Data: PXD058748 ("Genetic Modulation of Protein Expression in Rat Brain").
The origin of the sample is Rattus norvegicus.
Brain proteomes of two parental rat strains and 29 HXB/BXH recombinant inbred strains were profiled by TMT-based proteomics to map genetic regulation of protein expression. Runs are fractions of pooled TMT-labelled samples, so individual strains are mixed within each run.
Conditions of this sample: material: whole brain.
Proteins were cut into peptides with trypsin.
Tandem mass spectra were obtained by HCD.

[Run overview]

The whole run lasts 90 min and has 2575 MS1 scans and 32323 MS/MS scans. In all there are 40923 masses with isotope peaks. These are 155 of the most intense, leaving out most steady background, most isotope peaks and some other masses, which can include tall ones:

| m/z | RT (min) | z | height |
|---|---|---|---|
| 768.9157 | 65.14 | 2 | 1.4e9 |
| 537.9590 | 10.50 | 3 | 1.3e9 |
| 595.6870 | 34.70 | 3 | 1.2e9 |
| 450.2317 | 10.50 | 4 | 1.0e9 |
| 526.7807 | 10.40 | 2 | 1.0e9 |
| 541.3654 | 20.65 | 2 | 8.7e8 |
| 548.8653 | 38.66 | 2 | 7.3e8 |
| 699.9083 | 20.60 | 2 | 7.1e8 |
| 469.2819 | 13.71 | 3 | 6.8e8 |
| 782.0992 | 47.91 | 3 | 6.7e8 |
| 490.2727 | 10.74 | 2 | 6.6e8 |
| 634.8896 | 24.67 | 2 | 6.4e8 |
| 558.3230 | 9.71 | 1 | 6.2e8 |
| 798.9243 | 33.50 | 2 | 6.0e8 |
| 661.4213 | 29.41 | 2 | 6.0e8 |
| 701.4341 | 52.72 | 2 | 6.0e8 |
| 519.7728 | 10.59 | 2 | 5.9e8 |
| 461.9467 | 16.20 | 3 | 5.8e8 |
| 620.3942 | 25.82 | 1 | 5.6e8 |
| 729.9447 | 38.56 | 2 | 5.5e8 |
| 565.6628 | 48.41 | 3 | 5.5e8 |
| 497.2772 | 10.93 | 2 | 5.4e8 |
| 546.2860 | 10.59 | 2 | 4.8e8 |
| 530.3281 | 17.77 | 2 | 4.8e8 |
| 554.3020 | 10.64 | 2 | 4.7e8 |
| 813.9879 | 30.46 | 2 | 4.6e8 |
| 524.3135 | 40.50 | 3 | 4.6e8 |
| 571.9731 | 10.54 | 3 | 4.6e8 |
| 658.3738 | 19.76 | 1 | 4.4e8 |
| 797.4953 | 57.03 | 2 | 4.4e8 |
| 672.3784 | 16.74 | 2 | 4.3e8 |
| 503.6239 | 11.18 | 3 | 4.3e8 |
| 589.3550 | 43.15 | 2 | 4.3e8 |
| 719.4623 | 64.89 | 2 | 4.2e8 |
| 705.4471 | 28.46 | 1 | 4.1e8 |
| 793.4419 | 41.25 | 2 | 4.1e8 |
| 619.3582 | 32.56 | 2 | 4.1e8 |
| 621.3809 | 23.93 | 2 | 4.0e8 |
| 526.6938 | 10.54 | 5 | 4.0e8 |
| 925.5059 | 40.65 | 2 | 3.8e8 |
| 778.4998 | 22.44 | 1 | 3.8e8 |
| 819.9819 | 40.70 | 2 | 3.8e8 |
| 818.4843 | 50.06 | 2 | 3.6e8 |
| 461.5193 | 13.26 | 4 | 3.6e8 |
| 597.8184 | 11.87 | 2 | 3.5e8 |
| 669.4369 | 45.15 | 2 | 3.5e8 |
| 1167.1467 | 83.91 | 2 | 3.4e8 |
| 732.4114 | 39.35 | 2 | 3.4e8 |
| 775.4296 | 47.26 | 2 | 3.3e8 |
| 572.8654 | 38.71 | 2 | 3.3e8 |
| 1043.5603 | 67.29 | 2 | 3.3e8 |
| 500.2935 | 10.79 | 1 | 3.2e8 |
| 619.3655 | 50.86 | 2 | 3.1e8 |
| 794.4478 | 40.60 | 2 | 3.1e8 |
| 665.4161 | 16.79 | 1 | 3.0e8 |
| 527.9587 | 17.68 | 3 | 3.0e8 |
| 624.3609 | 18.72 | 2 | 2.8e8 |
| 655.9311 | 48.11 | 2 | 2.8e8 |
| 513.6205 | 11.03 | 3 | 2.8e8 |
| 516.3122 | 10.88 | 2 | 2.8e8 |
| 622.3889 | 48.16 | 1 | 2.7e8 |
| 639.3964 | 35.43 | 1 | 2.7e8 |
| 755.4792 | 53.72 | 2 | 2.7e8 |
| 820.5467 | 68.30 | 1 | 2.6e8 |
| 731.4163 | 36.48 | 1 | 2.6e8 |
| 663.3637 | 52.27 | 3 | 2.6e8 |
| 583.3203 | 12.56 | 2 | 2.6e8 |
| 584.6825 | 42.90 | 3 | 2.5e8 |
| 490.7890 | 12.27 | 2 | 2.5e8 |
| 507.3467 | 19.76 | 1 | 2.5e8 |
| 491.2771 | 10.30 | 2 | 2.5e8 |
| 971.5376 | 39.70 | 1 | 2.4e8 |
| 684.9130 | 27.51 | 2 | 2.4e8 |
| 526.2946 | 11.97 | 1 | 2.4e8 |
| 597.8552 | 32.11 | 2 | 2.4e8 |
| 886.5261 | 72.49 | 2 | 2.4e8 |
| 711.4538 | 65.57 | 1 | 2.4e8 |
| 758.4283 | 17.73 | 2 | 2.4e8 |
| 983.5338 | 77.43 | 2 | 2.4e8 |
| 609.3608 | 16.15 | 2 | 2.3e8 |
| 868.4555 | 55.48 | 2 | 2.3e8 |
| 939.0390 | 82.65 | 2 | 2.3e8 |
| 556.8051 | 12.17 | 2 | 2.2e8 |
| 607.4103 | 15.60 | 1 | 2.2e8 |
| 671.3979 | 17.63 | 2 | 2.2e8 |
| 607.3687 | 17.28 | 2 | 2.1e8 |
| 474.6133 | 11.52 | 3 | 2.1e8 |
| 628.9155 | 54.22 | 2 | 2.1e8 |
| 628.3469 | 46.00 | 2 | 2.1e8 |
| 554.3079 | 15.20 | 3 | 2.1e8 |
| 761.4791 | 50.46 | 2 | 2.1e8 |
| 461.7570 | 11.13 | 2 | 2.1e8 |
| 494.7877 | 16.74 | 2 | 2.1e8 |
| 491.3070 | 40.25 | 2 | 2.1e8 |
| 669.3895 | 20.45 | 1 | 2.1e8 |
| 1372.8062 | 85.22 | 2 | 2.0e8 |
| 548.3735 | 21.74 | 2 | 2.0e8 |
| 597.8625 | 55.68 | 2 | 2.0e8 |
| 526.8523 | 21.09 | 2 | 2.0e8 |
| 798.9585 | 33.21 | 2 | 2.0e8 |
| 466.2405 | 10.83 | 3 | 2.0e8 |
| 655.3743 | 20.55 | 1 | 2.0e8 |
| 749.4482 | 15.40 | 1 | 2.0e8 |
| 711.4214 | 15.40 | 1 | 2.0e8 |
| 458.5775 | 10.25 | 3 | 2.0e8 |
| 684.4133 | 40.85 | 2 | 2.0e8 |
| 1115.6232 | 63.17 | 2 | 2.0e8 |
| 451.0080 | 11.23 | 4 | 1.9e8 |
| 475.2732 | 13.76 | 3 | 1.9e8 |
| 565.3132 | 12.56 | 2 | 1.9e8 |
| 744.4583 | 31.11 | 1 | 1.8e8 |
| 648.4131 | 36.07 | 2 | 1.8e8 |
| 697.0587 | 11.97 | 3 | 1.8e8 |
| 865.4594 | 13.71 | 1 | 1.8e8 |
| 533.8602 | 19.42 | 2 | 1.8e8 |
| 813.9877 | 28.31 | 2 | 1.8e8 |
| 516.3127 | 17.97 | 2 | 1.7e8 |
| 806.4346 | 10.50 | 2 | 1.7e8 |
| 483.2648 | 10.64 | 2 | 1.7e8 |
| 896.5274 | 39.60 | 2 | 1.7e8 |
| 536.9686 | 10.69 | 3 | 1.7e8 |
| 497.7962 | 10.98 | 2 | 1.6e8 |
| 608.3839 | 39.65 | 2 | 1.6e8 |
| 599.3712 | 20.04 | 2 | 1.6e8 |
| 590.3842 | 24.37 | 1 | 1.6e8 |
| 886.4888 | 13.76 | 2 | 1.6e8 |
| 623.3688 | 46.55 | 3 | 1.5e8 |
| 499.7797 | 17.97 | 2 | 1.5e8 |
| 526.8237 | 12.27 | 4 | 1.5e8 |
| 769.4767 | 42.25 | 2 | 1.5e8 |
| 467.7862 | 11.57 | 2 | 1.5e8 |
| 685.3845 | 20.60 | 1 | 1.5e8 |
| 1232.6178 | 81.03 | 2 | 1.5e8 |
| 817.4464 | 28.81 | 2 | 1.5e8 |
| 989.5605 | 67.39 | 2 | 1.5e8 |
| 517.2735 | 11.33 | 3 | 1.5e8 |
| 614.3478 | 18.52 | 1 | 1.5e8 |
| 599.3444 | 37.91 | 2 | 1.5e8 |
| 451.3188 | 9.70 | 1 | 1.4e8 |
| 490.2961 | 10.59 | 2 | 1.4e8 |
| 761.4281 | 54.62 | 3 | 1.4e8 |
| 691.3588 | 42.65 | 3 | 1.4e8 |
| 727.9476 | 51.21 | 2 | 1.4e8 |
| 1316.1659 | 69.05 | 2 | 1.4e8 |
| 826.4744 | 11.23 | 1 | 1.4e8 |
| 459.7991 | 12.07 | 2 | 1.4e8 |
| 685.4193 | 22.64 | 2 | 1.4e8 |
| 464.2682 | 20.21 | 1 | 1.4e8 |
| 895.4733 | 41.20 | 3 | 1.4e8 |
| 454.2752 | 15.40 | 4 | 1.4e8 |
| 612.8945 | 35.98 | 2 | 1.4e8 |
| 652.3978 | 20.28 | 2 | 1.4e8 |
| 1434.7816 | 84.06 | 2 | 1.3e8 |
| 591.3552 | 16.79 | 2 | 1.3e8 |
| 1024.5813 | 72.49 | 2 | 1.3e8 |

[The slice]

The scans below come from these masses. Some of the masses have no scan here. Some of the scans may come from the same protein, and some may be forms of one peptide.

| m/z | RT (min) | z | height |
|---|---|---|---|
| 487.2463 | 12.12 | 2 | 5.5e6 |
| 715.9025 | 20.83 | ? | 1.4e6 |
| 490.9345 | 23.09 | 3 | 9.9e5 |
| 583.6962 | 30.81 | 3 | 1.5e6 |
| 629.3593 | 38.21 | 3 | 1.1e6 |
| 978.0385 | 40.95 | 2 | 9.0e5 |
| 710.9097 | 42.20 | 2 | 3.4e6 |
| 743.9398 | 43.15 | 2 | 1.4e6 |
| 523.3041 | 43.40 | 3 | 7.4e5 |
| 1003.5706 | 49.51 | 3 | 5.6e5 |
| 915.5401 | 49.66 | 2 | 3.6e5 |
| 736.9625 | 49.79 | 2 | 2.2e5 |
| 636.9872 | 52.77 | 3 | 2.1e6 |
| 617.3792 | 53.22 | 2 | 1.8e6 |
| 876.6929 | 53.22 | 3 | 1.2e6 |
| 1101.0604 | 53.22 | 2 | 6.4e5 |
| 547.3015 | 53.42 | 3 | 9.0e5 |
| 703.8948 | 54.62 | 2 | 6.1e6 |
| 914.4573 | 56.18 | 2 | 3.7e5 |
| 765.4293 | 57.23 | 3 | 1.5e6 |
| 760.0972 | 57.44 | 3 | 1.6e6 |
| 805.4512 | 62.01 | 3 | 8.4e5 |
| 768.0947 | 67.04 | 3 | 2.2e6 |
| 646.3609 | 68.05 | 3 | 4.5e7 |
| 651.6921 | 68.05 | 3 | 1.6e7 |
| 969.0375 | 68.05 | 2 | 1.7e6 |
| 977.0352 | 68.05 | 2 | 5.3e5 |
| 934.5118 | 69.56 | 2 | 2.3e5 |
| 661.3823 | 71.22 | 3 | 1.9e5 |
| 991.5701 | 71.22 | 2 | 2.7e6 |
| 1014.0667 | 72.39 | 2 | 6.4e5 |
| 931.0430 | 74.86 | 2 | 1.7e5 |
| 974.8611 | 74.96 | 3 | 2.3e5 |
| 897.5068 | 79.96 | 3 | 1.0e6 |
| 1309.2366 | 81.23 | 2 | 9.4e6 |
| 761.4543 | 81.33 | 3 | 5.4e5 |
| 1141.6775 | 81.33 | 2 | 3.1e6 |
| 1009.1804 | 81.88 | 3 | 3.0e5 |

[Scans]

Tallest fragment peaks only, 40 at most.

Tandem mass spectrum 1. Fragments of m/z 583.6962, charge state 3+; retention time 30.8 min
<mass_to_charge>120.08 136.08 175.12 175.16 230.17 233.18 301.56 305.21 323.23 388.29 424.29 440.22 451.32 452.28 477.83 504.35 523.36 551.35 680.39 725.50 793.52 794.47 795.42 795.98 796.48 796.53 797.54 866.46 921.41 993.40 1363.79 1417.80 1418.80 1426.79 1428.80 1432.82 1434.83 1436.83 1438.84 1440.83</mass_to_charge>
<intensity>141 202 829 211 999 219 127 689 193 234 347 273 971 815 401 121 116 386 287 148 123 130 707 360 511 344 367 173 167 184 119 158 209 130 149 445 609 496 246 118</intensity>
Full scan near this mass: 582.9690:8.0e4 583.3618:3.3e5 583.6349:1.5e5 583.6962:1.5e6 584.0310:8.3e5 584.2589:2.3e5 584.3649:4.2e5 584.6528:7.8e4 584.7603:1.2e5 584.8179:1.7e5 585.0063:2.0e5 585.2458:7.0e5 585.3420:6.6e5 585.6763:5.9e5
Explained peaks:
y1 +K(tmtpro)	451.32
y3++ +AK(tmtpro)	477.83
b1 +(tmtpro)-F	452.28
b2 +V	551.35
b3 +E	680.39
b4 +D	795.42
b5 +A	866.46
a1	424.29
a2	523.36
imm F	120.08
intact tag	305.21
Best candidate: (tmtpro)-FVEDAK(tmtpro)K(tmtpro), 99%

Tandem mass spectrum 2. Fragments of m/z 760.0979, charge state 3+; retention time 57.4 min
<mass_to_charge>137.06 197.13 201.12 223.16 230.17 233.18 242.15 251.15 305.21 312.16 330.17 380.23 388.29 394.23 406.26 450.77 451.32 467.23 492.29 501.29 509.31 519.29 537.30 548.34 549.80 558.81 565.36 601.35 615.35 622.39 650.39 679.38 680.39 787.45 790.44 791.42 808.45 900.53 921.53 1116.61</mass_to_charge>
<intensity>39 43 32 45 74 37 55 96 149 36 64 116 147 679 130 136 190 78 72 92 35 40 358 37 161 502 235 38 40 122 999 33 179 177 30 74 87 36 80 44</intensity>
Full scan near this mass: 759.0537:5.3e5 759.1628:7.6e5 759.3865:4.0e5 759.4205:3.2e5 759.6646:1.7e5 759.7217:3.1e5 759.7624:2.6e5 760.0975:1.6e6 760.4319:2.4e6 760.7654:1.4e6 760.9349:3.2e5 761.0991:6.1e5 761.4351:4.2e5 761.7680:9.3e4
Explained peaks:
y1 +K(tmtpro)	451.32
y2 +N	565.36
y3 +D	680.39
y4 +Q	808.45
y5 +L	921.53
b1 +(tmtpro)-T	406.26
b2 +M	537.30
b3 +L	650.39
b4 +H	787.45
b4++	394.23
b5 +L	900.53
b5++	450.77
b6++ +T	501.29
b7 +D	1116.61
b7++	558.81
b8++ +I	615.35
b9++ +Q	679.38
y2-NH3	548.34
y4-H2O	790.44
y4-NH3	791.42
b2-H2O	519.29
b6-H2O++	492.29
b7-H2O++	549.80
a2	509.31
a3	622.39
LH-CO internal	223.16
IQ internal	242.15
LH internal	251.15
LTD-H2O internal	312.16
LTD internal	330.17
HLTD internal	467.23
intact tag	305.21
Best candidate: (tmtpro)-TMLHLTDIQLQDNK(tmtpro), 99%

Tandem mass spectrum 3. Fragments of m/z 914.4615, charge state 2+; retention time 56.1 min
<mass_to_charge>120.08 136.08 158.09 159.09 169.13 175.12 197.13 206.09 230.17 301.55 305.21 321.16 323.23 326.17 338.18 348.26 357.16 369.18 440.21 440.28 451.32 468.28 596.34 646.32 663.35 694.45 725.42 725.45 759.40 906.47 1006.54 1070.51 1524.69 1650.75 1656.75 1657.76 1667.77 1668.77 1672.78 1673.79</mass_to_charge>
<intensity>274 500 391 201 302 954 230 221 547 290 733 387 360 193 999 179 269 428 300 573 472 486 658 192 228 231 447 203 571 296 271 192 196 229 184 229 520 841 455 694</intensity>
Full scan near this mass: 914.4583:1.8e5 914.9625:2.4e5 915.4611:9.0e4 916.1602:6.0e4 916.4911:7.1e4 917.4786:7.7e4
Explained peaks:
y1 +R	175.12
y2 +Y	338.18
y5 +PVE	663.35
b1 +(tmtpro)-Y	468.28
b2 +Q	596.34
b3 +Y	759.40
b4 +F	906.47
y1-NH3	158.09
y2-NH3	321.16
y5-NH3	646.32
a1	440.28
PV-CO internal	169.13
PV internal	197.13
PVE internal	326.17
VC(cam)P internal	357.16
imm F	120.08
imm Y	136.08
intact tag	305.21
Best candidate: (tmtpro)-YQYFVC(cam)PVEYR, 99%

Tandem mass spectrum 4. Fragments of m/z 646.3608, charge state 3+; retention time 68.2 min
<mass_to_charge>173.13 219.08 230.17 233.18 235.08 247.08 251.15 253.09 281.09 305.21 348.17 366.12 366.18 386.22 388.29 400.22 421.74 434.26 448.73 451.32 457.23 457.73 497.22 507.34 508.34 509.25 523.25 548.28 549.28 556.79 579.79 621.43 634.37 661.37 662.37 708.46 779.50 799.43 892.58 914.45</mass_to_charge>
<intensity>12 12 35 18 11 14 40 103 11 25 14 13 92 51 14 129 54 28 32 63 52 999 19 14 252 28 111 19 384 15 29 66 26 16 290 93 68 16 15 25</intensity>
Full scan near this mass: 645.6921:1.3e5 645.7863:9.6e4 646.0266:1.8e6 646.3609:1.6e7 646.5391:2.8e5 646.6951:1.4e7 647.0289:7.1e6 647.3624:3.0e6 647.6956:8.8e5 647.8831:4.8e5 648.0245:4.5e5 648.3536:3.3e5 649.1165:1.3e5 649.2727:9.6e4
Explained peaks:
y1 +K(tmtpro)	451.32
y2 +G	508.34
y3 +L	621.43
y4 +S	708.46
y5 +A	779.50
y6 +L	892.58
b1 +(tmtpro)-E	434.26
b2 +D	549.28
b3 +L	662.37
b4 +H	799.43
b4++	400.22
b5 +D	914.45
b5++	457.73
b6++ +M	523.25
b7++ +L	579.79
b5-H2O++	448.73
a3	634.37
DM-CO internal	219.08
DM internal	247.08
LH internal	251.15
HD internal	253.09
DLH internal	366.18
LHDM internal	497.22
intact tag	305.21
Best candidate: (tmtpro)-EDLHDMLASLGK(tmtpro), 99%

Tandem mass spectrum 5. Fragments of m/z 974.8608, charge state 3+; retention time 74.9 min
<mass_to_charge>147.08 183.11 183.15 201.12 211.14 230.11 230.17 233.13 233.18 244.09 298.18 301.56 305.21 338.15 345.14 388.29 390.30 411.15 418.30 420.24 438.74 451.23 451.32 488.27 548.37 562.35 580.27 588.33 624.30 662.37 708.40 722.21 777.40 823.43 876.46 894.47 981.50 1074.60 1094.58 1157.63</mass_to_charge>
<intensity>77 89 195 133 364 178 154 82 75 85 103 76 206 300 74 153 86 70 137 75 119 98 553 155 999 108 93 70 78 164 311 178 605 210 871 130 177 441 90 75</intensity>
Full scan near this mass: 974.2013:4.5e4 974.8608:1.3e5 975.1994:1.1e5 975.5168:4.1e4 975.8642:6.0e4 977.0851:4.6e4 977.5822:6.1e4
Explained peaks:
y1 +K(tmtpro)	451.32
y2 +P	548.37
y3 +C(cam)	708.40
y4 +D	823.43
y5 +A	894.47
y6 +S	981.50
y7 +L	1094.58
b1 +(tmtpro)-I	418.30
b3 +ED	662.37
b4 +D	777.40
b5 +V	876.46
b7 +VV	1074.60
y5-H2O++	438.74
b8-H2O	1157.63
a1	390.30
VT-H2O internal	183.11
PL-CO internal	183.15
VT internal	201.12
PL internal	211.14
TQ internal	230.11
QD internal	244.09
SPL internal	298.18
TQD internal	345.14
intact tag	305.21
Best candidate: (tmtpro)-IEDDVVVTQDSPLILSADC(cam)PK(tmtpro), 99%

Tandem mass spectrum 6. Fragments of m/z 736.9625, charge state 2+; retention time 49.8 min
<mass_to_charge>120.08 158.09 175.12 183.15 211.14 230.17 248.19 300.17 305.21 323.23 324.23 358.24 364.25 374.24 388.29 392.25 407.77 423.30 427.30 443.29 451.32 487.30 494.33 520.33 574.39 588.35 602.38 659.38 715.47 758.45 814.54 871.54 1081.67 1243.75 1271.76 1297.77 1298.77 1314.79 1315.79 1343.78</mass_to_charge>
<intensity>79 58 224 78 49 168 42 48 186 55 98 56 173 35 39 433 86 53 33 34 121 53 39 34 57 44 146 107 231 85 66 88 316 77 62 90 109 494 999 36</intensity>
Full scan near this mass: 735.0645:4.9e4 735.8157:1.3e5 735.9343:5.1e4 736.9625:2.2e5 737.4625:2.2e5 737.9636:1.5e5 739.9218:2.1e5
Explained peaks:
y1 +R	175.12
y5	487.30
y6 +T	588.35
y7 +A	659.38
y8 +V	758.45
y9 +L	871.54
y11 +PI	1081.67
b1 +(tmtpro)-S	392.25
b3 +PI	602.38
b4 +L	715.47
b5 +V	814.54
y1-NH3	158.09
y3-NH3	300.17
a1	364.25
a3	574.39
PI-CO internal	183.15
PI internal	211.14
PIL internal	324.23
PILV internal	423.30
PILVA internal	494.33
intact tag	305.21
Best candidate: (tmtpro)-SPILVATAVAAR, 99%

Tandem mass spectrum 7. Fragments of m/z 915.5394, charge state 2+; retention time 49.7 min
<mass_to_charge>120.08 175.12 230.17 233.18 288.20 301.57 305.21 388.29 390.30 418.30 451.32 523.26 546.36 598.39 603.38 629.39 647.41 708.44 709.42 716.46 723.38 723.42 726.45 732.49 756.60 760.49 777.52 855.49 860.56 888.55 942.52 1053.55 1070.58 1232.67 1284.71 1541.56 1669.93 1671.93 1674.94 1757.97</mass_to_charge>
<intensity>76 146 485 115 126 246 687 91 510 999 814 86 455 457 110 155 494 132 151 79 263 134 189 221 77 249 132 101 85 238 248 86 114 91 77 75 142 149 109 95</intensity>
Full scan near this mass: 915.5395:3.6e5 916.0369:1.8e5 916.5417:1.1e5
Explained peaks:
y1 +K(tmtpro)	451.32
y2 +F	598.39
y3 +Q	726.45
y4 +E	855.49
y5 +S	942.52
y6 +Q	1070.58
y8 +TL	1284.71
b1 +(tmtpro)-L	418.30
b2 +Q	546.36
b3 +T	647.41
b4 +L	760.49
b5 +Q	888.55
b8 +SEQ	1232.67
y3-H2O	708.44
y3-NH3	709.42
y6-NH3	1053.55
b3-H2O	629.39
a1	390.30
a4	732.49
a5	860.56
imm F	120.08
intact tag	305.21
Best candidate: (tmtpro)-LQTLQSEQFK(tmtpro), 99%

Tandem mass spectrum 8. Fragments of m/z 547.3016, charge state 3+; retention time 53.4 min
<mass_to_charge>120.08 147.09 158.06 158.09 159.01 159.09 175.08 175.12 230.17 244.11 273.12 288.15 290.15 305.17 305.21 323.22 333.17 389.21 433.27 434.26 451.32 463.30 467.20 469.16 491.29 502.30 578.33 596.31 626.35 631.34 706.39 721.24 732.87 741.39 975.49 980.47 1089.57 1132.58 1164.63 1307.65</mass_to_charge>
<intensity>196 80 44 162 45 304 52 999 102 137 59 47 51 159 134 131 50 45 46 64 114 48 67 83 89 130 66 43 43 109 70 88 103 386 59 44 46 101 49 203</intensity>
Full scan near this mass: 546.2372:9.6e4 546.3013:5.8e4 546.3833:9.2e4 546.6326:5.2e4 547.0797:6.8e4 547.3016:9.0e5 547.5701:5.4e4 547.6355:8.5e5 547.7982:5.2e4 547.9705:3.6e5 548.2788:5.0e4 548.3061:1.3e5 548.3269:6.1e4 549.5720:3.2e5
Explained peaks:
y1 +R	175.12
y2 +D	290.15
y3 +V	389.21
y4 +L	502.30
y5 +E	631.34
b1 +(tmtpro)-W	491.29
b2 +S	578.33
b3 +Q	706.39
b7++	626.35
y1-NH3	158.09
y2-NH3	273.12
y9-NH3	1132.58
a1	463.30
imm F	120.08
imm W	159.09
intact tag	305.21
Best candidate: (tmtpro)-WSQFRELVDR, 99%

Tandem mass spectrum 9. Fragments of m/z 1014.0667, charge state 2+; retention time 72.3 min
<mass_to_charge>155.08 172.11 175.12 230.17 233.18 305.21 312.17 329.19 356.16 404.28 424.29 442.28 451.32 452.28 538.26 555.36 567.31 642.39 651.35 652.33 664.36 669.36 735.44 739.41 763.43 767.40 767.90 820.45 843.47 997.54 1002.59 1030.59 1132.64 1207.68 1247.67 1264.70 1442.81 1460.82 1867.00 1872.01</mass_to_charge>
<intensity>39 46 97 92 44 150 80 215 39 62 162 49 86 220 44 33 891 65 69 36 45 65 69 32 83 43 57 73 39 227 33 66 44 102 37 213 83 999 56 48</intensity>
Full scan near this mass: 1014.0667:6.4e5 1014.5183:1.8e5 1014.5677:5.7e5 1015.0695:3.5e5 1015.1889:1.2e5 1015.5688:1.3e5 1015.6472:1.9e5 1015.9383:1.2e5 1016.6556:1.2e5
Explained peaks:
y1 +R	175.12
y3 +PG	329.19
y4 +L	442.28
y5 +L	555.36
y6 +S	642.39
y8 +SN	843.47
y10 +PG	997.54
y12 +PL	1207.68
y13 +G	1264.70
y15 +PV	1460.82
b1 +(tmtpro)-F	452.28
b2 +D	567.31
b3 +P	664.36
b4 +V	763.43
b5 +G	820.45
b7 +PL	1030.59
y3-NH3	312.17
y7-NH3	739.41
y13-NH3	1247.67
y15-H2O	1442.81
a1	424.29
a4	735.44
a7	1002.59
GP internal	155.08
PGSN internal	356.16
intact tag	305.21
Best candidate: (tmtpro)-FDPVGPLPGSNSLLPGR, 99%

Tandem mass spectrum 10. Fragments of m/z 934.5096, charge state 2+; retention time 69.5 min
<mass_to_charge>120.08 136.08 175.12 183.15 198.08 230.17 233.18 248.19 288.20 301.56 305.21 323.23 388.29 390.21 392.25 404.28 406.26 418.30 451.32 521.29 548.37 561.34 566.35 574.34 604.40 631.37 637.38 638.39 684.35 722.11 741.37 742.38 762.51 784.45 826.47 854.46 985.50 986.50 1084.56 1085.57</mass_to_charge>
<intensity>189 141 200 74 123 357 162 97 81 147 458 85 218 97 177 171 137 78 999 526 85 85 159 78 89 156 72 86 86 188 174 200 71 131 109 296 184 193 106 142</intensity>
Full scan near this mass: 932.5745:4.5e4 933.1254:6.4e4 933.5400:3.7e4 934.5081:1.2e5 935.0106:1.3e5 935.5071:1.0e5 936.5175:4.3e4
Explained peaks:
y1 +K(tmtpro)	451.32
y2 +D	566.35
y3 +A	637.38
y4 +F	784.45
b1 +(tmtpro)-T	406.26
b2 +D	521.29
b3 +Y	684.35
b4 +G	741.37
b5 +L	854.46
b6 +M	985.50
b7 +V	1084.56
a5	826.47
imm F	120.08
imm Y	136.08
intact tag	305.21
b6 M+1	986.50
b7 M+1	1085.57
Best candidate: (tmtpro)-TDYGLMVFADK(tmtpro), 99%

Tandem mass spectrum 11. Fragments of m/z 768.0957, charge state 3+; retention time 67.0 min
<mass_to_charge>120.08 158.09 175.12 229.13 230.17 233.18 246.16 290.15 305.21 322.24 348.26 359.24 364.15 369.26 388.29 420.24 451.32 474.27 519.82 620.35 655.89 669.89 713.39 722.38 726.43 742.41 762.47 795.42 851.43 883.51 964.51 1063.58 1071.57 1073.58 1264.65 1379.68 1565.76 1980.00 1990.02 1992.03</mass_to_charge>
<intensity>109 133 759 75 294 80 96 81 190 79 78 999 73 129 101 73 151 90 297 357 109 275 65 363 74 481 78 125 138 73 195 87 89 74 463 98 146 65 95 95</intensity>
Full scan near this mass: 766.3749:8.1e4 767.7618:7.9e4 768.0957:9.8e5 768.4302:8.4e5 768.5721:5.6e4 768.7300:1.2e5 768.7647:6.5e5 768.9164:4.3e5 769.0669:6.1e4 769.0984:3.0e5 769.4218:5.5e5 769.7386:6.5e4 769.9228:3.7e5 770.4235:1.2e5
Explained peaks:
y1 +R	175.12
y2 +A	246.16
y3 +I	359.24
y4 +D	474.27
y6 +TF	722.38
y7 +E	851.43
y8 +I	964.51
y9 +V	1063.58
y11 +SN	1264.65
y12 +D	1379.68
y13 +W	1565.76
b1++ +(tmtpro)-K(tmtpro)	369.26
b3++ +WD	519.82
b5++ +SN	620.35
b6++ +V	669.89
b7++ +I	726.43
y1-NH3	158.09
y2-NH3	229.13
TFD internal	364.15
imm F	120.08
intact tag	305.21
Best candidate: (tmtpro)-K(tmtpro)WDSNVIETFDIAR, 99%

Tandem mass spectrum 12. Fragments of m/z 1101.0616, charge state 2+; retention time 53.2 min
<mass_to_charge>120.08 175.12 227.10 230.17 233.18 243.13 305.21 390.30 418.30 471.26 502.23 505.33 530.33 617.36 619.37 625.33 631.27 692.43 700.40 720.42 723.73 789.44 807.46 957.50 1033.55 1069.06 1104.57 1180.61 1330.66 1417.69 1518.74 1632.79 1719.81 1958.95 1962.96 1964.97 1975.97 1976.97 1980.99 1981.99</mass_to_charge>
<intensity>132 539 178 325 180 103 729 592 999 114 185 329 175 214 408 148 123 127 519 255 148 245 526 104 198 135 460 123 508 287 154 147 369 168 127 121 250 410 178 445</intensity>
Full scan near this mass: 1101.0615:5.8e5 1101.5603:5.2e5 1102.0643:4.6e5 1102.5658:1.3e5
Explained peaks:
y1 +R	175.12
y4 +LLE	530.33
y5 +S	617.36
b1 +(tmtpro)-L	418.30
b2 +S	505.33
b3 +N	619.37
b4 +T	720.42
b5 +S	807.46
b7 +PE	1033.55
b8 +F	1180.61
y6-CH4SO	700.40
y8-CH4SO	957.50
y9-CH4SO	1104.57
y11-CH4SO	1330.66
y12-CH4SO	1417.69
y13-CH4SO	1518.74
y14-CH4SO	1632.79
y15-CH4SO	1719.81
b5-H2O	789.44
a1	390.30
a4	692.43
prec-CH4SO++	1069.06
PE internal	227.10
LE internal	243.13
PEFQ internal	502.23
PEFQE internal	631.27
imm F	120.08
intact tag	305.21
Best candidate: (tmtpro)-LSNTSPEFQEM(ox)SLLER, 99%

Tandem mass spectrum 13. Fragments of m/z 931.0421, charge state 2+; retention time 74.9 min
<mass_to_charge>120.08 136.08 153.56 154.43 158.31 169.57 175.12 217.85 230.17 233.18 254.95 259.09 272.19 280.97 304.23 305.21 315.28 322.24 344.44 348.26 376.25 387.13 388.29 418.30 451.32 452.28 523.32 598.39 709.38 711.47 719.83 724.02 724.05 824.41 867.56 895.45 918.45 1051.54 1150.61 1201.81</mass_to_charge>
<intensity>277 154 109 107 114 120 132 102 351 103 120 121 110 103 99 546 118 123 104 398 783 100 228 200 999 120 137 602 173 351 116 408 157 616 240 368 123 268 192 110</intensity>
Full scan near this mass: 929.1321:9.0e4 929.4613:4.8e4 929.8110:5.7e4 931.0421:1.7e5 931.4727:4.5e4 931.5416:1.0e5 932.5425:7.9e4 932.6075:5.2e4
Explained peaks:
y1 +K(tmtpro)	451.32
y2 +F	598.39
y3 +I	711.47
y5 +GV	867.56
b1 +(tmtpro)-A	376.25
b2 +F	523.32
b4 +GE	709.38
b5 +D	824.41
b6 +A	895.45
b8 +VG	1051.54
b9 +V	1150.61
a1	348.26
imm F	120.08
intact tag	305.21
Best candidate: (tmtpro)-AFGEDAVGVIFK(tmtpro), 99%

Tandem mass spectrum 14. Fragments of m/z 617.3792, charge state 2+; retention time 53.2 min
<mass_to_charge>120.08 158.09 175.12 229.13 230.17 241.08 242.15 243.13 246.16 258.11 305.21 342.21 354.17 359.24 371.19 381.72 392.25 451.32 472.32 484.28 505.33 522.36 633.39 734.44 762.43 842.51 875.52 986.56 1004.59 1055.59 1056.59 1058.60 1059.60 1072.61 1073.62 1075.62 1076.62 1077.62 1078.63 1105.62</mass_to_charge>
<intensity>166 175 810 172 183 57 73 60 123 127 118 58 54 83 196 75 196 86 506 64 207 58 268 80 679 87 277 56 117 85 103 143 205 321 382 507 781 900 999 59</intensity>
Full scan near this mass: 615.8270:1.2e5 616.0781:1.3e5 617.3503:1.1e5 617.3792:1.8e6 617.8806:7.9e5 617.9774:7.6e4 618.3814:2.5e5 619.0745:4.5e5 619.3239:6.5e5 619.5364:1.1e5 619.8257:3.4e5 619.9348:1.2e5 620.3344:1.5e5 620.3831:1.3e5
Explained peaks:
y1 +R	175.12
y2 +A	246.16
y3 +L	359.24
y4 +L	472.32
y7 +LQE	842.51
b1 +(tmtpro)-S	392.25
b2 +L	505.33
b3 +Q	633.39
b4 +E	762.43
b5 +L	875.52
y1-NH3	158.09
y2-NH3	229.13
y3-NH3	342.21
a4	734.44
LQE internal	371.19
LQEL internal	484.28
intact tag	305.21
Best candidate: (tmtpro)-SLQELLAR, 99%

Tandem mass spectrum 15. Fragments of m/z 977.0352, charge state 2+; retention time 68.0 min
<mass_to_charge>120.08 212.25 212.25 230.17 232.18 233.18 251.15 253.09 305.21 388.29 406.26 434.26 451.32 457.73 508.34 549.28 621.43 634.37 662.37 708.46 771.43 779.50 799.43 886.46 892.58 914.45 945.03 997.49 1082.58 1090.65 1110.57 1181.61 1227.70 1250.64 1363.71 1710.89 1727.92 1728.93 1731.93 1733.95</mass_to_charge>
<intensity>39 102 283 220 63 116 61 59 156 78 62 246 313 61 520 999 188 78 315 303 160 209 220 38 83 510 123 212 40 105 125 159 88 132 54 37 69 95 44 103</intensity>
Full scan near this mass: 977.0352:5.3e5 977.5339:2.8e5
Against scan 4, the neutral mass is about 16.00 Da heavier. Recurring here: scan 4's b4, b5, y1, y2, y3, y4, y5 and y6.
Explained peaks:
y1 +K(tmtpro)	451.32
y2 +G	508.34
y3 +L	621.43
y4 +S	708.46
y5 +A	779.50
y6 +L	892.58
b1 +(tmtpro)-E	434.26
b2 +D	549.28
b3 +L	662.37
b4 +H	799.43
b5 +D	914.45
y8-CH4SO	1090.65
y9-CH4SO	1227.70
b6-CH4SO	997.49
b7-CH4SO	1110.57
b8-CH4SO	1181.61
a1	406.26
a3	634.37
a4	771.43
a5	886.46
prec-CH4SO++	945.03
LH internal	251.15
HD internal	253.09
intact tag	305.21
Best candidate: (tmtpro)-EDLHDM(ox)LASLGK(tmtpro), 99%

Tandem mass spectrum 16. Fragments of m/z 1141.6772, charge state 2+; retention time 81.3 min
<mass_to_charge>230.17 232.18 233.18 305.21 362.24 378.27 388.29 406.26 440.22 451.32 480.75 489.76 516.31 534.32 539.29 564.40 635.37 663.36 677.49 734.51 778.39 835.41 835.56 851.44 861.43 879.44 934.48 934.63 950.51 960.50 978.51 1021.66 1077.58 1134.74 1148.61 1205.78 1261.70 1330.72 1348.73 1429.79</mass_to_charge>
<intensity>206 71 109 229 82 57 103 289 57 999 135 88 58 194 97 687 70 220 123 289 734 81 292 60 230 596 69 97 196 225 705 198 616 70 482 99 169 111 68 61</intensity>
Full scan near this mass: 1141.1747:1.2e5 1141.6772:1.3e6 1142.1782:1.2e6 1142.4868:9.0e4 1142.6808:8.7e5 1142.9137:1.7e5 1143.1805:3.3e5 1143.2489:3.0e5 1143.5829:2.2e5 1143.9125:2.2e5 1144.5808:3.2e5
Explained peaks:
y1 +K(tmtpro)	451.32
y2 +L	564.40
y3 +I	677.49
y4 +G	734.51
y5 +T	835.56
y6 +V	934.63
y7 +S	1021.66
y8 +L	1134.74
y9 +A	1205.78
b1 +(tmtpro)-T	406.26
b2 +Q	534.32
b3 +E	663.36
b4 +D	778.39
b5 +T	879.44
b6 +V	978.51
b7 +V	1077.58
b8 +A	1148.61
b9 +L	1261.70
b10 +S	1348.73
b2-H2O	516.31
b5-H2O	861.43
b6-H2O	960.50
b10-H2O	1330.72
b11-H2O	1429.79
a1	378.27
a3	635.37
a5	851.44
a6	950.51
intact tag	305.21
Best candidate: (tmtpro)-TQEDTVVALSVTGILK(tmtpro), 99%

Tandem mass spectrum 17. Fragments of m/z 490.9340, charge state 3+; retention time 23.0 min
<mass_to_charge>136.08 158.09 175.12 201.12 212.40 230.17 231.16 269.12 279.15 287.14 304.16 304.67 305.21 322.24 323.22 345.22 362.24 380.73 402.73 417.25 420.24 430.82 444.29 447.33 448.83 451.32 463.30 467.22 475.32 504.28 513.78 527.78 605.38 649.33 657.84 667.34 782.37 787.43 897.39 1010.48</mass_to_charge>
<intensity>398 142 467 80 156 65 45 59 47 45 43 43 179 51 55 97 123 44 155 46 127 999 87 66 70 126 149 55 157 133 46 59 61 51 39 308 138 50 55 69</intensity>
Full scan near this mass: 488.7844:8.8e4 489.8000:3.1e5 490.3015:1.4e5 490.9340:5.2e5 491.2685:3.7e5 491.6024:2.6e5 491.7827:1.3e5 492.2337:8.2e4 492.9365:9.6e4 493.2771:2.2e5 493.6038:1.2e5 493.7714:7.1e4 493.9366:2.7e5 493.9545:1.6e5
Explained peaks:
y1 +R	175.12
y2 +E	304.16
y3 +L	417.25
y4 +S	504.28
y5 +Y	667.34
y6 +D	782.37
y7 +D	897.39
y8 +L	1010.48
b1++ +(tmtpro)-R	231.16
b3++ +LD	345.22
b4++ +D	402.73
b6++ +YS	527.78
y1-NH3	158.09
y2-NH3	287.14
y5-H2O	649.33
b4-NH3	787.43
SL internal	201.12
imm Y	136.08
intact tag	305.21
Best candidate: (tmtpro)-RLDDYSLER, 99%

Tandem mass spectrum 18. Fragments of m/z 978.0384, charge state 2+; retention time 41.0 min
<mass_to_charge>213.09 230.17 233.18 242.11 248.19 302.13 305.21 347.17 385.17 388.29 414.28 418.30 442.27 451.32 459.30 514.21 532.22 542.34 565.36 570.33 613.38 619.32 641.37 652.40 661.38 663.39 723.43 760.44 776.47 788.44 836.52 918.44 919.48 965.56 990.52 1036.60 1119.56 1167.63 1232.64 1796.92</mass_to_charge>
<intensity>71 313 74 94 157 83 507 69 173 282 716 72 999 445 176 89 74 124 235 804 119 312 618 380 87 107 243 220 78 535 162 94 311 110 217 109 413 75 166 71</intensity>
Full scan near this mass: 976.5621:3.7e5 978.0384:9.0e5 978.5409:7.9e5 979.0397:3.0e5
Explained peaks:
y1 +K(tmtpro)	451.32
y2 +N	565.36
y3 +S	652.40
y4 +A	723.43
y5 +L	836.52
y6 +E	965.56
y7 +A	1036.60
y8 +M	1167.63
b1 +(tmtpro)-H	442.27
b2 +Q	570.33
b3 +A	641.37
b4 +F	788.44
b5 +M	919.48
b6 +A	990.52
b7 +E	1119.56
b8 +L	1232.64
a1	414.28
a2	542.34
a3	613.38
a4	760.44
QAF internal	347.17
intact tag	305.21
Best candidate: (tmtpro)-HQAFMAELASNK(tmtpro), 99%

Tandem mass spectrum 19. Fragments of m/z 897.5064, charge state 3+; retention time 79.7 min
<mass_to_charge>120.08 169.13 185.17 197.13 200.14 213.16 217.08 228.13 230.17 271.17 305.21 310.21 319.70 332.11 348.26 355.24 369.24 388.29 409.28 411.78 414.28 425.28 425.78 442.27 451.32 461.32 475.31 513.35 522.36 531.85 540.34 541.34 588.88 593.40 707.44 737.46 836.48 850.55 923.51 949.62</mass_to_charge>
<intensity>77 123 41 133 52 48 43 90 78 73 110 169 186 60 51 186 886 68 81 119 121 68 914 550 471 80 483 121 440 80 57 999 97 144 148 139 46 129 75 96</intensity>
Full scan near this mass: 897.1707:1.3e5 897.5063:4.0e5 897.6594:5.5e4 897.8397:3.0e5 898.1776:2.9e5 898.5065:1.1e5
Explained peaks:
y1 +K(tmtpro)	451.32
y2 +A	522.36
y3 +A	593.40
y4 +N	707.44
y5 +E	836.48
y6 +S	923.51
b1 +(tmtpro)-H	442.27
b2 +V	541.34
b2++	271.17
b3++ +P	319.70
b4 +V	737.46
b4++	369.24
b5 +L	850.55
b5++	425.78
b6 +V	949.62
b6++	475.31
b7++ +L	531.85
b8++ +N	588.88
a1	414.28
a2	513.35
VP-CO internal	169.13
VL-CO internal	185.17
VP internal	197.13
LN-CO internal	200.14
VL internal	213.16
SE internal	217.08
LN internal	228.13
PVL internal	310.21
SED internal	332.11
VPVL internal	409.28
imm F	120.08
intact tag	305.21
Best candidate: (tmtpro)-HVPVLVLNISEDFSENAAK(tmtpro), 99%

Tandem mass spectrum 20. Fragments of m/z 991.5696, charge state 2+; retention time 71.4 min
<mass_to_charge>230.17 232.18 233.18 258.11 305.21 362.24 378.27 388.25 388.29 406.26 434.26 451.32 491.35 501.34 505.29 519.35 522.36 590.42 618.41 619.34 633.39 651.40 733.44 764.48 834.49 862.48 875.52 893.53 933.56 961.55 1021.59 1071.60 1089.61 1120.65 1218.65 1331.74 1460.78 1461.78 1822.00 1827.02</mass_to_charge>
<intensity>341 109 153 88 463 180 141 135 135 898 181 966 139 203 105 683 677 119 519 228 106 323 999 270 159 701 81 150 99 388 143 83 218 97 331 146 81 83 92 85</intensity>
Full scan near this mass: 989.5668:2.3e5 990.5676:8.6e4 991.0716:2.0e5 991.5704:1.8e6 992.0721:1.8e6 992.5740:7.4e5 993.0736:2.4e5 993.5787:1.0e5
Explained peaks:
y1 +K(tmtpro)	451.32
y2 +A	522.36
y3 +E	651.40
y4 +L	764.48
y5 +E	893.53
y6 +Q	1021.59
y7 +V	1120.65
b1 +(tmtpro)-T	406.26
b2 +L	519.35
b3 +V	618.41
b4 +D	733.44
b5 +E	862.48
b6 +V	961.55
b7 +Q	1089.61
b8 +E	1218.65
b9 +L	1331.74
b10 +E	1460.78
y3-H2O	633.39
y5-H2O	875.52
b2-H2O	501.34
b7-H2O	1071.60
a1	378.27
a2	491.35
a3	590.42
a5	834.49
a6	933.56
QE internal	258.11
intact tag	305.21
b10 M+1	1461.78
Best candidate: (tmtpro)-TLVDEVQELEAK(tmtpro), 99%

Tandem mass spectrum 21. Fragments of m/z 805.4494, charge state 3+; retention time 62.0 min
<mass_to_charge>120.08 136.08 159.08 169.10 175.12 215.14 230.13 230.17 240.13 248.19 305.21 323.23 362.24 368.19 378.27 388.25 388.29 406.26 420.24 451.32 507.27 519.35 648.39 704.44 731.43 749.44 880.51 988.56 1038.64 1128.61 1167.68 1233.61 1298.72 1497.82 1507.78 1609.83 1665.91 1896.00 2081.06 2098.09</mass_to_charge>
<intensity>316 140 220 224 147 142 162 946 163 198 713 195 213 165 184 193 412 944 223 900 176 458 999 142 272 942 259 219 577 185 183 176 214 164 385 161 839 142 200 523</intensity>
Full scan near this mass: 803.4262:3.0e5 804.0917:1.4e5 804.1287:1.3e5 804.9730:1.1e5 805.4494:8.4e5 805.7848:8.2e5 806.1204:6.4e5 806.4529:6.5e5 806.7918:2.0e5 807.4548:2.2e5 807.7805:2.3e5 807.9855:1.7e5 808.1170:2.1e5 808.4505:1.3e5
Explained peaks:
y1 +K(tmtpro)	451.32
y6	1038.64
y7 +E	1167.68
y8 +M	1298.72
y10 +AQ	1497.82
y12 +PA	1665.91
y14 +ET	1896.00
b1 +(tmtpro)-T	406.26
b2 +L	519.35
b3 +E	648.39
b4 +T	749.44
b7 +PAA	988.56
y3-NH3	704.44
b4-H2O	731.43
a1	378.27
PA internal	169.10
PAA internal	240.13
PAAQ internal	368.19
imm F	120.08
intact tag	305.21
Best candidate: (tmtpro)-TLETPAAQMEGFLNRK(tmtpro), 99%

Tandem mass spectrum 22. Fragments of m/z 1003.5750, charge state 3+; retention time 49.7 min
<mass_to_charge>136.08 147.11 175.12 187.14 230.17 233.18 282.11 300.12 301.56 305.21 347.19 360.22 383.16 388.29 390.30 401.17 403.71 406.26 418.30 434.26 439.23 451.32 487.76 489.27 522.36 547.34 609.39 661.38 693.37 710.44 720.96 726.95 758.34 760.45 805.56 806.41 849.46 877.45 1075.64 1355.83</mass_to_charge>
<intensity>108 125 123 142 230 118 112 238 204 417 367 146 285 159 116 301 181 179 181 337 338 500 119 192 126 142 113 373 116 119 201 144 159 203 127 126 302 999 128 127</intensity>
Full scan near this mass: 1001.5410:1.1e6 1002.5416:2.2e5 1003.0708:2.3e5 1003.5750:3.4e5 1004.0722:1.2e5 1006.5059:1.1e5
Explained peaks:
y1 +K(tmtpro)	451.32
y4 +RVV	805.56
y10	1355.83
y11++ +P	726.95
b8	806.41
b8++	403.71
b9 +A	877.45
b9++	439.23
b10++ +P	487.76
a9	849.46
intact tag	305.21
Best candidate: (ac)-AAPEPARAAPPPPPPPPPPLGADRVVK(tmtpro), 90%

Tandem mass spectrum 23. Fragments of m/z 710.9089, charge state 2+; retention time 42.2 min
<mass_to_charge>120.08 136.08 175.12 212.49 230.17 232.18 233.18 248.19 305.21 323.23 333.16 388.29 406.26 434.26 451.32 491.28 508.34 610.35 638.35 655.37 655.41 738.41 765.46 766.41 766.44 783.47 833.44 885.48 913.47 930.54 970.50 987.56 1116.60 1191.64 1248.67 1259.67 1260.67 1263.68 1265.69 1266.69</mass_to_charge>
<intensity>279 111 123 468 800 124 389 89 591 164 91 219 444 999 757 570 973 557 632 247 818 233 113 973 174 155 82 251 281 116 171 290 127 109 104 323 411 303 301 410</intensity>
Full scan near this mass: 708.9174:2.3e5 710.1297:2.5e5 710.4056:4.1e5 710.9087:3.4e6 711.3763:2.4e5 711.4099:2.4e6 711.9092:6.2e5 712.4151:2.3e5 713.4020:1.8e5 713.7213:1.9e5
Explained peaks:
y1 +K(tmtpro)	451.32
y2 +G	508.34
y3 +F	655.41
y4 +Q	783.47
y5 +F	930.54
y6 +G	987.56
b1 +(tmtpro)-E	434.26
b2 +G	491.28
b3 +F	638.35
b4 +Q	766.41
b5 +F	913.47
b6 +G	970.50
y4-H2O	765.46
y4-NH3	766.44
a1	406.26
a3	610.35
a4	738.41
a5	885.48
GFQ internal	333.16
imm F	120.08
intact tag	305.21
Best candidate: (tmtpro)-EGFQFGK(tmtpro), 99%

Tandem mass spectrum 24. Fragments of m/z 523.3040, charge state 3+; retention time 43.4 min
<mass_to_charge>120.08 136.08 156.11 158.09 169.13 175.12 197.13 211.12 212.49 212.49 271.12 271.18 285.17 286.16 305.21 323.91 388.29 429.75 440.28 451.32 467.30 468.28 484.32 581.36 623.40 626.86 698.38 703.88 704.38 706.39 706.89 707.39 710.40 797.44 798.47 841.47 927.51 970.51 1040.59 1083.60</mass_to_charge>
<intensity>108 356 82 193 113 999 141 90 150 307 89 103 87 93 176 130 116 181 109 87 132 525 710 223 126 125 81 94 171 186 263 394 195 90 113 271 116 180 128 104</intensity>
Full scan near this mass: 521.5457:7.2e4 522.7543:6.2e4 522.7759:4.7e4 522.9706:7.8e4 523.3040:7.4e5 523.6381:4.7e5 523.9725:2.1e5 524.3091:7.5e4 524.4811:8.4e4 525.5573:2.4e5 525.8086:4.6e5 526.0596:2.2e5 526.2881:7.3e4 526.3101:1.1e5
Explained peaks:
y1 +R	175.12
y4 +PVL	484.32
y7++ +SMR	429.75
b1 +(tmtpro)-Y	468.28
b2 +L	581.36
b3 +E	710.40
b4 +S	797.44
y1-NH3	158.09
y2-NH3	271.18
y4-NH3	467.30
y5-NH3	623.40
y7-NH3	841.47
y8-NH3	970.51
y9-NH3	1083.60
a1	440.28
PV-CO internal	169.13
PV internal	197.13
imm Y	136.08
intact tag	305.21
Best candidate: (tmtpro)-YLESMRPVLR, 99%

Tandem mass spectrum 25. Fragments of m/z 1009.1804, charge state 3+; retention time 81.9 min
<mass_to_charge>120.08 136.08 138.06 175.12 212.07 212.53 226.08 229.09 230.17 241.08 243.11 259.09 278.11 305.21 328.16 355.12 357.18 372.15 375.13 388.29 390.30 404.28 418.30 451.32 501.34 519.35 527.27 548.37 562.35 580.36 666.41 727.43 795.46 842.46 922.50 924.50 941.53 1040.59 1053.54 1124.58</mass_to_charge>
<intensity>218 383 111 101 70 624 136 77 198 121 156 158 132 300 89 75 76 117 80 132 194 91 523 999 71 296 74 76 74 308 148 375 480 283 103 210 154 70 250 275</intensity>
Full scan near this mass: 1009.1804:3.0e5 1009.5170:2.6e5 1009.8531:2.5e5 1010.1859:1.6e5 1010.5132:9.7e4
Explained peaks:
y1 +K(tmtpro)	451.32
y2 +E	580.36
y3 +F	727.43
y4 +D	842.46
y5 +V	941.53
y6 +V	1040.59
b1 +(tmtpro)-L	418.30
b2 +T	519.35
b3 +F	666.41
b4 +E	795.46
b5 +E	924.50
b6 +E	1053.54
b7 +A	1124.58
y2-H2O	562.35
b2-H2O	501.34
a1	390.30
NN internal	229.09
EE-H2O internal	241.08
NQ internal	243.11
EE internal	259.09
YN internal	278.11
NNV internal	328.16
QEV internal	357.18
NQE internal	372.15
imm F	120.08
imm Y	136.08
intact tag	305.21
Best candidate: (tmtpro)-LTFEEEAYNNVNQEVVDFEK(tmtpro), 99%

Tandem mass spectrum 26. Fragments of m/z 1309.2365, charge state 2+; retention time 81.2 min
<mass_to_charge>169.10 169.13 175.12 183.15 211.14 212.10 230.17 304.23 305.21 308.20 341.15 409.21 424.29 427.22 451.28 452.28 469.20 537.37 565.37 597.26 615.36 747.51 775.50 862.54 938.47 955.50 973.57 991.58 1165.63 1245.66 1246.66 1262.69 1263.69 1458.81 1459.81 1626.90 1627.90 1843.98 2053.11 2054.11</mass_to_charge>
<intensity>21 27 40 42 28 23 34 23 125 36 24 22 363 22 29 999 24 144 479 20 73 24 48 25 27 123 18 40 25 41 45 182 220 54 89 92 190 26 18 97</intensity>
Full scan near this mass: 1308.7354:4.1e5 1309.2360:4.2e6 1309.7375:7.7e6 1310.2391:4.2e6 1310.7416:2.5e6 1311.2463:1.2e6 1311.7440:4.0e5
Explained peaks:
y1 +R	175.12
y5	615.36
y8 +PNE	955.50
y10 +PI	1165.63
y11 +P	1262.69
y13 +PV	1458.81
y15 +PA	1626.90
y19	2053.11
b1 +(tmtpro)-F	452.28
b2 +I	565.37
b4 +PL	775.50
b5 +S	862.54
b6 +E	991.58
y8-NH3	938.47
y11-NH3	1245.66
b6-H2O	973.57
a1	424.29
a2	537.37
a4	747.51
PA internal	169.10
IP-CO internal	183.15
IP internal	211.14
PN internal	212.10
PPI internal	308.20
PNE internal	341.15
PLSE internal	427.22
PNEQ internal	469.20
PNEQQ internal	597.26
intact tag	305.21
y11-NH3 M+1	1246.66
y11 M+1	1263.69
y13 M+1	1459.81
Best candidate: (tmtpro)-FIPLSEPAPVPPIPNEQQLAR, 99%

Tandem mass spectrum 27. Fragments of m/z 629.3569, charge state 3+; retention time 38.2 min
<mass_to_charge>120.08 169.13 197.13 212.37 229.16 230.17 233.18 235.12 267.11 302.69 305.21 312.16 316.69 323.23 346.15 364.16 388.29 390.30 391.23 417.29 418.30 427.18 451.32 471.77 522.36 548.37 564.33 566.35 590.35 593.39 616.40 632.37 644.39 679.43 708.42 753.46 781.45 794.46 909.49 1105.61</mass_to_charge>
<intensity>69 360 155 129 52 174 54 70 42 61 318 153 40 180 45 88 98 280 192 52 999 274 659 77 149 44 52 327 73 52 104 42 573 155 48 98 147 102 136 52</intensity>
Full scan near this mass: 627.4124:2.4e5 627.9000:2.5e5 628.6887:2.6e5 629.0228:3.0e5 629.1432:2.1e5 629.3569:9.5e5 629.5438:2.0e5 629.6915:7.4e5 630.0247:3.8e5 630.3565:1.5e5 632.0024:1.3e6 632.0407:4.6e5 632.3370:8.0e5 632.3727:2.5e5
Explained peaks:
y1 +K(tmtpro)	451.32
y2 +D	566.35
y3 +I	679.43
y4 +D	794.46
y5 +D	909.49
y7 +PV	1105.61
b1 +(tmtpro)-L	418.30
b3 +PE	644.39
b4 +H	781.45
b4++	391.23
a1	390.30
a3	616.40
a4	753.46
PV-CO internal	169.13
PV internal	197.13
HP internal	235.12
EH internal	267.11
PVD internal	312.16
PEH-H2O internal	346.15
PEH internal	364.16
PVDD internal	427.18
intact tag	305.21
Best candidate: (tmtpro)-LPEHPVDDIDK(tmtpro), 99%

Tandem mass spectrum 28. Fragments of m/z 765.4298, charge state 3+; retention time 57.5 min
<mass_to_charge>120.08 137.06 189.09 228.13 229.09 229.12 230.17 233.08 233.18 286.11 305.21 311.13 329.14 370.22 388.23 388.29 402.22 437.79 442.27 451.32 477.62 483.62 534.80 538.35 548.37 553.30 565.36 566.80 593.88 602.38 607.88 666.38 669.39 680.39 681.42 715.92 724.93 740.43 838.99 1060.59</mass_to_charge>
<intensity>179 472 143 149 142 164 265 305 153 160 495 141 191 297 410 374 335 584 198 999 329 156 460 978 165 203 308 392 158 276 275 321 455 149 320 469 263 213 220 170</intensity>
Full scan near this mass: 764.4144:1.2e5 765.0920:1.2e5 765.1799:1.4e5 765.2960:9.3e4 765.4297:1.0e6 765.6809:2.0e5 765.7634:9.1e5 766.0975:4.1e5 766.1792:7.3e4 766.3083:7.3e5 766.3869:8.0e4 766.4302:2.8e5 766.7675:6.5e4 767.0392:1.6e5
Against scan 2, this peptide measures about 16.00 Da heavier. Recurring here: that scan's y1, y2 and y3. Moved by the same mass, divided by the ion's charge: scan 2's b2 to 553.30, b3 to 666.38, b4++ to 402.22, b7++ to 566.80.
Explained peaks:
y1 +K(tmtpro)	451.32
y2 +N	565.36
y3 +D	680.39
b2 +(tmtpro)-TM(ox)	553.30
b3 +L	666.38
b4++ +H	402.22
b7++ +LTD	566.80
b3-CH4SO	602.38
intact tag	305.21
Best candidate: (tmtpro)-TM(ox)LHLTDIQLQDNK(tmtpro), 99%

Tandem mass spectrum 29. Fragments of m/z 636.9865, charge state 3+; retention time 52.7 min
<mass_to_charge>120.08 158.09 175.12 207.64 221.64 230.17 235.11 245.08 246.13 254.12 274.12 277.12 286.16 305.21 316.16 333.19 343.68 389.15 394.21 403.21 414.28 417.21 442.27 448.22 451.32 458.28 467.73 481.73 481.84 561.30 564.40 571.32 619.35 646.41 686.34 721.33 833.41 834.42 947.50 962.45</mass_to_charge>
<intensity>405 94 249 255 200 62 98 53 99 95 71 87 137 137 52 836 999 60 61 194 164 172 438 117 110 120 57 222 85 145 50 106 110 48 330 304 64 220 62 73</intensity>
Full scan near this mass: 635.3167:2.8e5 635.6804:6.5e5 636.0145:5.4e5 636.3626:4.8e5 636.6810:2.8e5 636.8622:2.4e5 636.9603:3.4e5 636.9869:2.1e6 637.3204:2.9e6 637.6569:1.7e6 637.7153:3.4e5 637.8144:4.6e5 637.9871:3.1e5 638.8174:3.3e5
Explained peaks:
y1 +R	175.12
y3 +GT	333.19
y4 +D	448.22
y5 +L	561.30
y6 +C(cam)	721.33
y7 +L	834.42
y8 +L	947.50
b1 +(tmtpro)-H	442.27
b1++	221.64
b2 +E	571.32
b2++	286.16
b3 +D	686.34
b3++	343.68
b4 +F	833.41
b4++	417.21
b5 +E	962.45
b5++	481.73
y1-NH3	158.09
y3-NH3	316.16
a1	414.28
ED internal	245.08
LC(cam)-CO internal	246.13
LC(cam) internal	274.12
FE internal	277.12
C(cam)LD internal	389.15
imm F	120.08
intact tag	305.21
Best candidate: (tmtpro)-HEDFELLC(cam)LDGTR, 99%

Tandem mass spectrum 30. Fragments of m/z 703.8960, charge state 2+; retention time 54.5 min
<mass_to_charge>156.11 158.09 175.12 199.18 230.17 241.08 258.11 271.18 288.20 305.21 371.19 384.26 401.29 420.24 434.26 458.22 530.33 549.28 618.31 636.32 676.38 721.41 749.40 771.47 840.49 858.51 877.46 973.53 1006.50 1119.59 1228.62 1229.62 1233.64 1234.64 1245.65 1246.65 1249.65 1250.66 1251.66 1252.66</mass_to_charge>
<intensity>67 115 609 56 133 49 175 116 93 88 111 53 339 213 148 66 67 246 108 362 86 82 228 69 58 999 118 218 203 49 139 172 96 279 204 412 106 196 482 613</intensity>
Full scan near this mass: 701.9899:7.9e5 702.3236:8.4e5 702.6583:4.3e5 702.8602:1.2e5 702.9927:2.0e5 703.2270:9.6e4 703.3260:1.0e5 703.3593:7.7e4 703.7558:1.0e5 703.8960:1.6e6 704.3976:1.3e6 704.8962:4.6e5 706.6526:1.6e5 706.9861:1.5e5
Explained peaks:
y1 +R	175.12
y2 +L	288.20
y3 +L	401.29
y4 +E	530.33
y6 +IQ	771.47
y7 +S	858.51
y8 +D	973.53
b1 +(tmtpro)-E	434.26
b2 +D	549.28
b3 +S	636.32
b4 +I	749.40
b5 +Q	877.46
b6 +E	1006.50
b7 +L	1119.59
y1-NH3	158.09
y2-NH3	271.18
y3-NH3	384.26
y7-H2O	840.49
b3-H2O	618.31
a4	721.41
QE internal	258.11
IQE internal	371.19
SIQE internal	458.22
intact tag	305.21
Best candidate: (tmtpro)-EDSIQELLR, 99%

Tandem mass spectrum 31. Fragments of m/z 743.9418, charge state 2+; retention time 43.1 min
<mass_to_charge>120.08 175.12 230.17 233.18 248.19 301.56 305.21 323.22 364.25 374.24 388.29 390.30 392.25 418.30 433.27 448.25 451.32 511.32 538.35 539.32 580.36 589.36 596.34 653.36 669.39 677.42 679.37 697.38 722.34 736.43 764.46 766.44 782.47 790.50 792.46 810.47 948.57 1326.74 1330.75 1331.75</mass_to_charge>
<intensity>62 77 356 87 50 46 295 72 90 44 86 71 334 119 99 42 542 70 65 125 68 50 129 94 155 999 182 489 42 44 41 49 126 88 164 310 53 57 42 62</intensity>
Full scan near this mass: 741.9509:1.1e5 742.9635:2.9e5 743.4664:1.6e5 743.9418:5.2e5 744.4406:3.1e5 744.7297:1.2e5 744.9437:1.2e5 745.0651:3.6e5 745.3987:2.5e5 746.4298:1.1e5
Explained peaks:
y1 +K(tmtpro)	451.32
y2 +E	580.36
y3 +P	677.42
y4 +L	790.50
y6 +GT	948.57
b1 +(tmtpro)-S	392.25
b2 +F	539.32
b3 +G	596.34
b4 +T	697.38
b5 +L	810.47
b4-H2O	679.37
b5-H2O	792.46
a1	364.25
a2	511.32
a4	669.39
a5	782.47
imm F	120.08
intact tag	305.21
Best candidate: (tmtpro)-SFGTLPEK(tmtpro), 99%

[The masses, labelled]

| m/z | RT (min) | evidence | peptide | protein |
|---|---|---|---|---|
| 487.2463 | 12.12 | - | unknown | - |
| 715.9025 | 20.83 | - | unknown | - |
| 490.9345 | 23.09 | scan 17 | (tmtpro)-RLDDYSLER | Cacna1a |
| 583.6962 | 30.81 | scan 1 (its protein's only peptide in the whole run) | (tmtpro)-FVEDAK(tmtpro)K(tmtpro) | Carbonyl reductase (NADPH) (O08559) (rests on one peptide) |
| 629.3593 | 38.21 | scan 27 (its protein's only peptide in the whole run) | (tmtpro)-LPEHPVDDIDK(tmtpro) | Bltp2 (rests on one peptide) |
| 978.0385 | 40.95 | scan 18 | (tmtpro)-HQAFMAELASNK(tmtpro) | Sptbn1 |
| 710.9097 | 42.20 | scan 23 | (tmtpro)-EGFQFGK(tmtpro) | Ranbp2 |
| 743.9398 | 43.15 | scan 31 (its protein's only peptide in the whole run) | (tmtpro)-SFGTLPEK(tmtpro) | Mdga2 (rests on one peptide) |
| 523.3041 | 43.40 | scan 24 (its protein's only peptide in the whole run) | (tmtpro)-YLESMRPVLR | Cpt1c (rests on one peptide) |
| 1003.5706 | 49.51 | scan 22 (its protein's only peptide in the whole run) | (ac)-AAPEPARAAPPPPPPPPPPLGADRVVK(tmtpro) | Ppp3cb (rests on one peptide) |
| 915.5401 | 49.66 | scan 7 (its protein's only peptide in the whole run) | (tmtpro)-LQTLQSEQFK(tmtpro) | Lrrtm4 (rests on one peptide) |
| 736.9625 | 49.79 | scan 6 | (tmtpro)-SPILVATAVAAR | Ddx3x |
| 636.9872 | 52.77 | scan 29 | (tmtpro)-HEDFELLC(cam)LDGTR | Inhca |
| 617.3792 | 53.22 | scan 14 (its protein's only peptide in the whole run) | (tmtpro)-SLQELLAR | Adgrb2 (rests on one peptide) |
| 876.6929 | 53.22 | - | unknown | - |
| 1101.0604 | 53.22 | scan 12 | (tmtpro)-LSNTSPEFQEM(ox)SLLER | Sacm1l |
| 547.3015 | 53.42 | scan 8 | (tmtpro)-WSQFRELVDR | Sptbn1 |
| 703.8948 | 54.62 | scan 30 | (tmtpro)-EDSIQELLR | Inhca |
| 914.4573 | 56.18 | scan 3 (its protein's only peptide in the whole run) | (tmtpro)-YQYFVC(cam)PVEYR | Cds1 (rests on one peptide) |
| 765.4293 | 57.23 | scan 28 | (tmtpro)-TM(ox)LHLTDIQLQDNK(tmtpro) | Sacm1l |
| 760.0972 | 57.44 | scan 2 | (tmtpro)-TMLHLTDIQLQDNK(tmtpro) | Sacm1l |
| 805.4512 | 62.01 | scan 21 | (tmtpro)-TLETPAAQMEGFLNRK(tmtpro) | Sptbn1 |
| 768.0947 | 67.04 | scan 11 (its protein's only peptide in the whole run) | (tmtpro)-K(tmtpro)WDSNVIETFDIAR | Stard10 (rests on one peptide) |
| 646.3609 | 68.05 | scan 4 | (tmtpro)-EDLHDMLASLGK(tmtpro) | Myl12b (or a close relative) |
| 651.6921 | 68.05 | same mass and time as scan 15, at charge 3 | (tmtpro)-EDLHDM(ox)LASLGK(tmtpro) | Myl12b (or a close relative) |
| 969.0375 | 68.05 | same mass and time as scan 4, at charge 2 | (tmtpro)-EDLHDMLASLGK(tmtpro) | Myl12b (or a close relative) |
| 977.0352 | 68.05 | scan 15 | (tmtpro)-EDLHDM(ox)LASLGK(tmtpro) | Myl12b (or a close relative) |
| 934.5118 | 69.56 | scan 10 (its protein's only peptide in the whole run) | (tmtpro)-TDYGLMVFADK(tmtpro) | Ercc2 (rests on one peptide) |
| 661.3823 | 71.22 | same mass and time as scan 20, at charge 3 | (tmtpro)-TLVDEVQELEAK(tmtpro) | Atp8a1 |
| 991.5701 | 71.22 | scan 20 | (tmtpro)-TLVDEVQELEAK(tmtpro) | Atp8a1 |
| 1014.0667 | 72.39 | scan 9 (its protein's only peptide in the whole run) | (tmtpro)-FDPVGPLPGSNSLLPGR | Fbxo7 (rests on one peptide) |
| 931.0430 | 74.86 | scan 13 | (tmtpro)-AFGEDAVGVIFK(tmtpro) | Pik3cb |
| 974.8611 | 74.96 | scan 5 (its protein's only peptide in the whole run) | (tmtpro)-IEDDVVVTQDSPLILSADC(cam)PK(tmtpro) | Xpnpep3 (rests on one peptide) |
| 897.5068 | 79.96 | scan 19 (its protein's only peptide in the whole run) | (tmtpro)-HVPVLVLNISEDFSENAAK(tmtpro) | Dguok (rests on one peptide) |
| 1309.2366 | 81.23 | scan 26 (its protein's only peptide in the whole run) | (tmtpro)-FIPLSEPAPVPPIPNEQQLAR | Cops8 (rests on one peptide) |
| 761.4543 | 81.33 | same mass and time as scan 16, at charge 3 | (tmtpro)-TQEDTVVALSVTGILK(tmtpro) | Wdr7 |
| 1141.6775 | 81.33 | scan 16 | (tmtpro)-TQEDTVVALSVTGILK(tmtpro) | Wdr7 |
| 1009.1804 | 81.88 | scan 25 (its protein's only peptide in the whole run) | (tmtpro)-LTFEEEAYNNVNQEVVDFEK(tmtpro) | Htatip2 (rests on one peptide) |

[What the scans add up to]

- Scans 2, 12 and 28: 2 peptides of Phosphatidylinositol-3-phosphatase SAC1 (Sacm1l, Q9ES21). These scans cover residues 103-116 and 146-161 of its 587 residues.
- Scans 8, 18 and 21: 3 peptides of Spectrin beta chain (Sptbn1, A6JQC5). These scans cover residues 937-946, 1316-1327 and 2191-2206 of its 2363 residues.
- Scans 29 and 30: 2 peptides of Inhibitor of carbonic anhydrase (Inhca, A0ABK0LXQ3). These scans cover residues 387-395 and 686-698 of its 808 residues.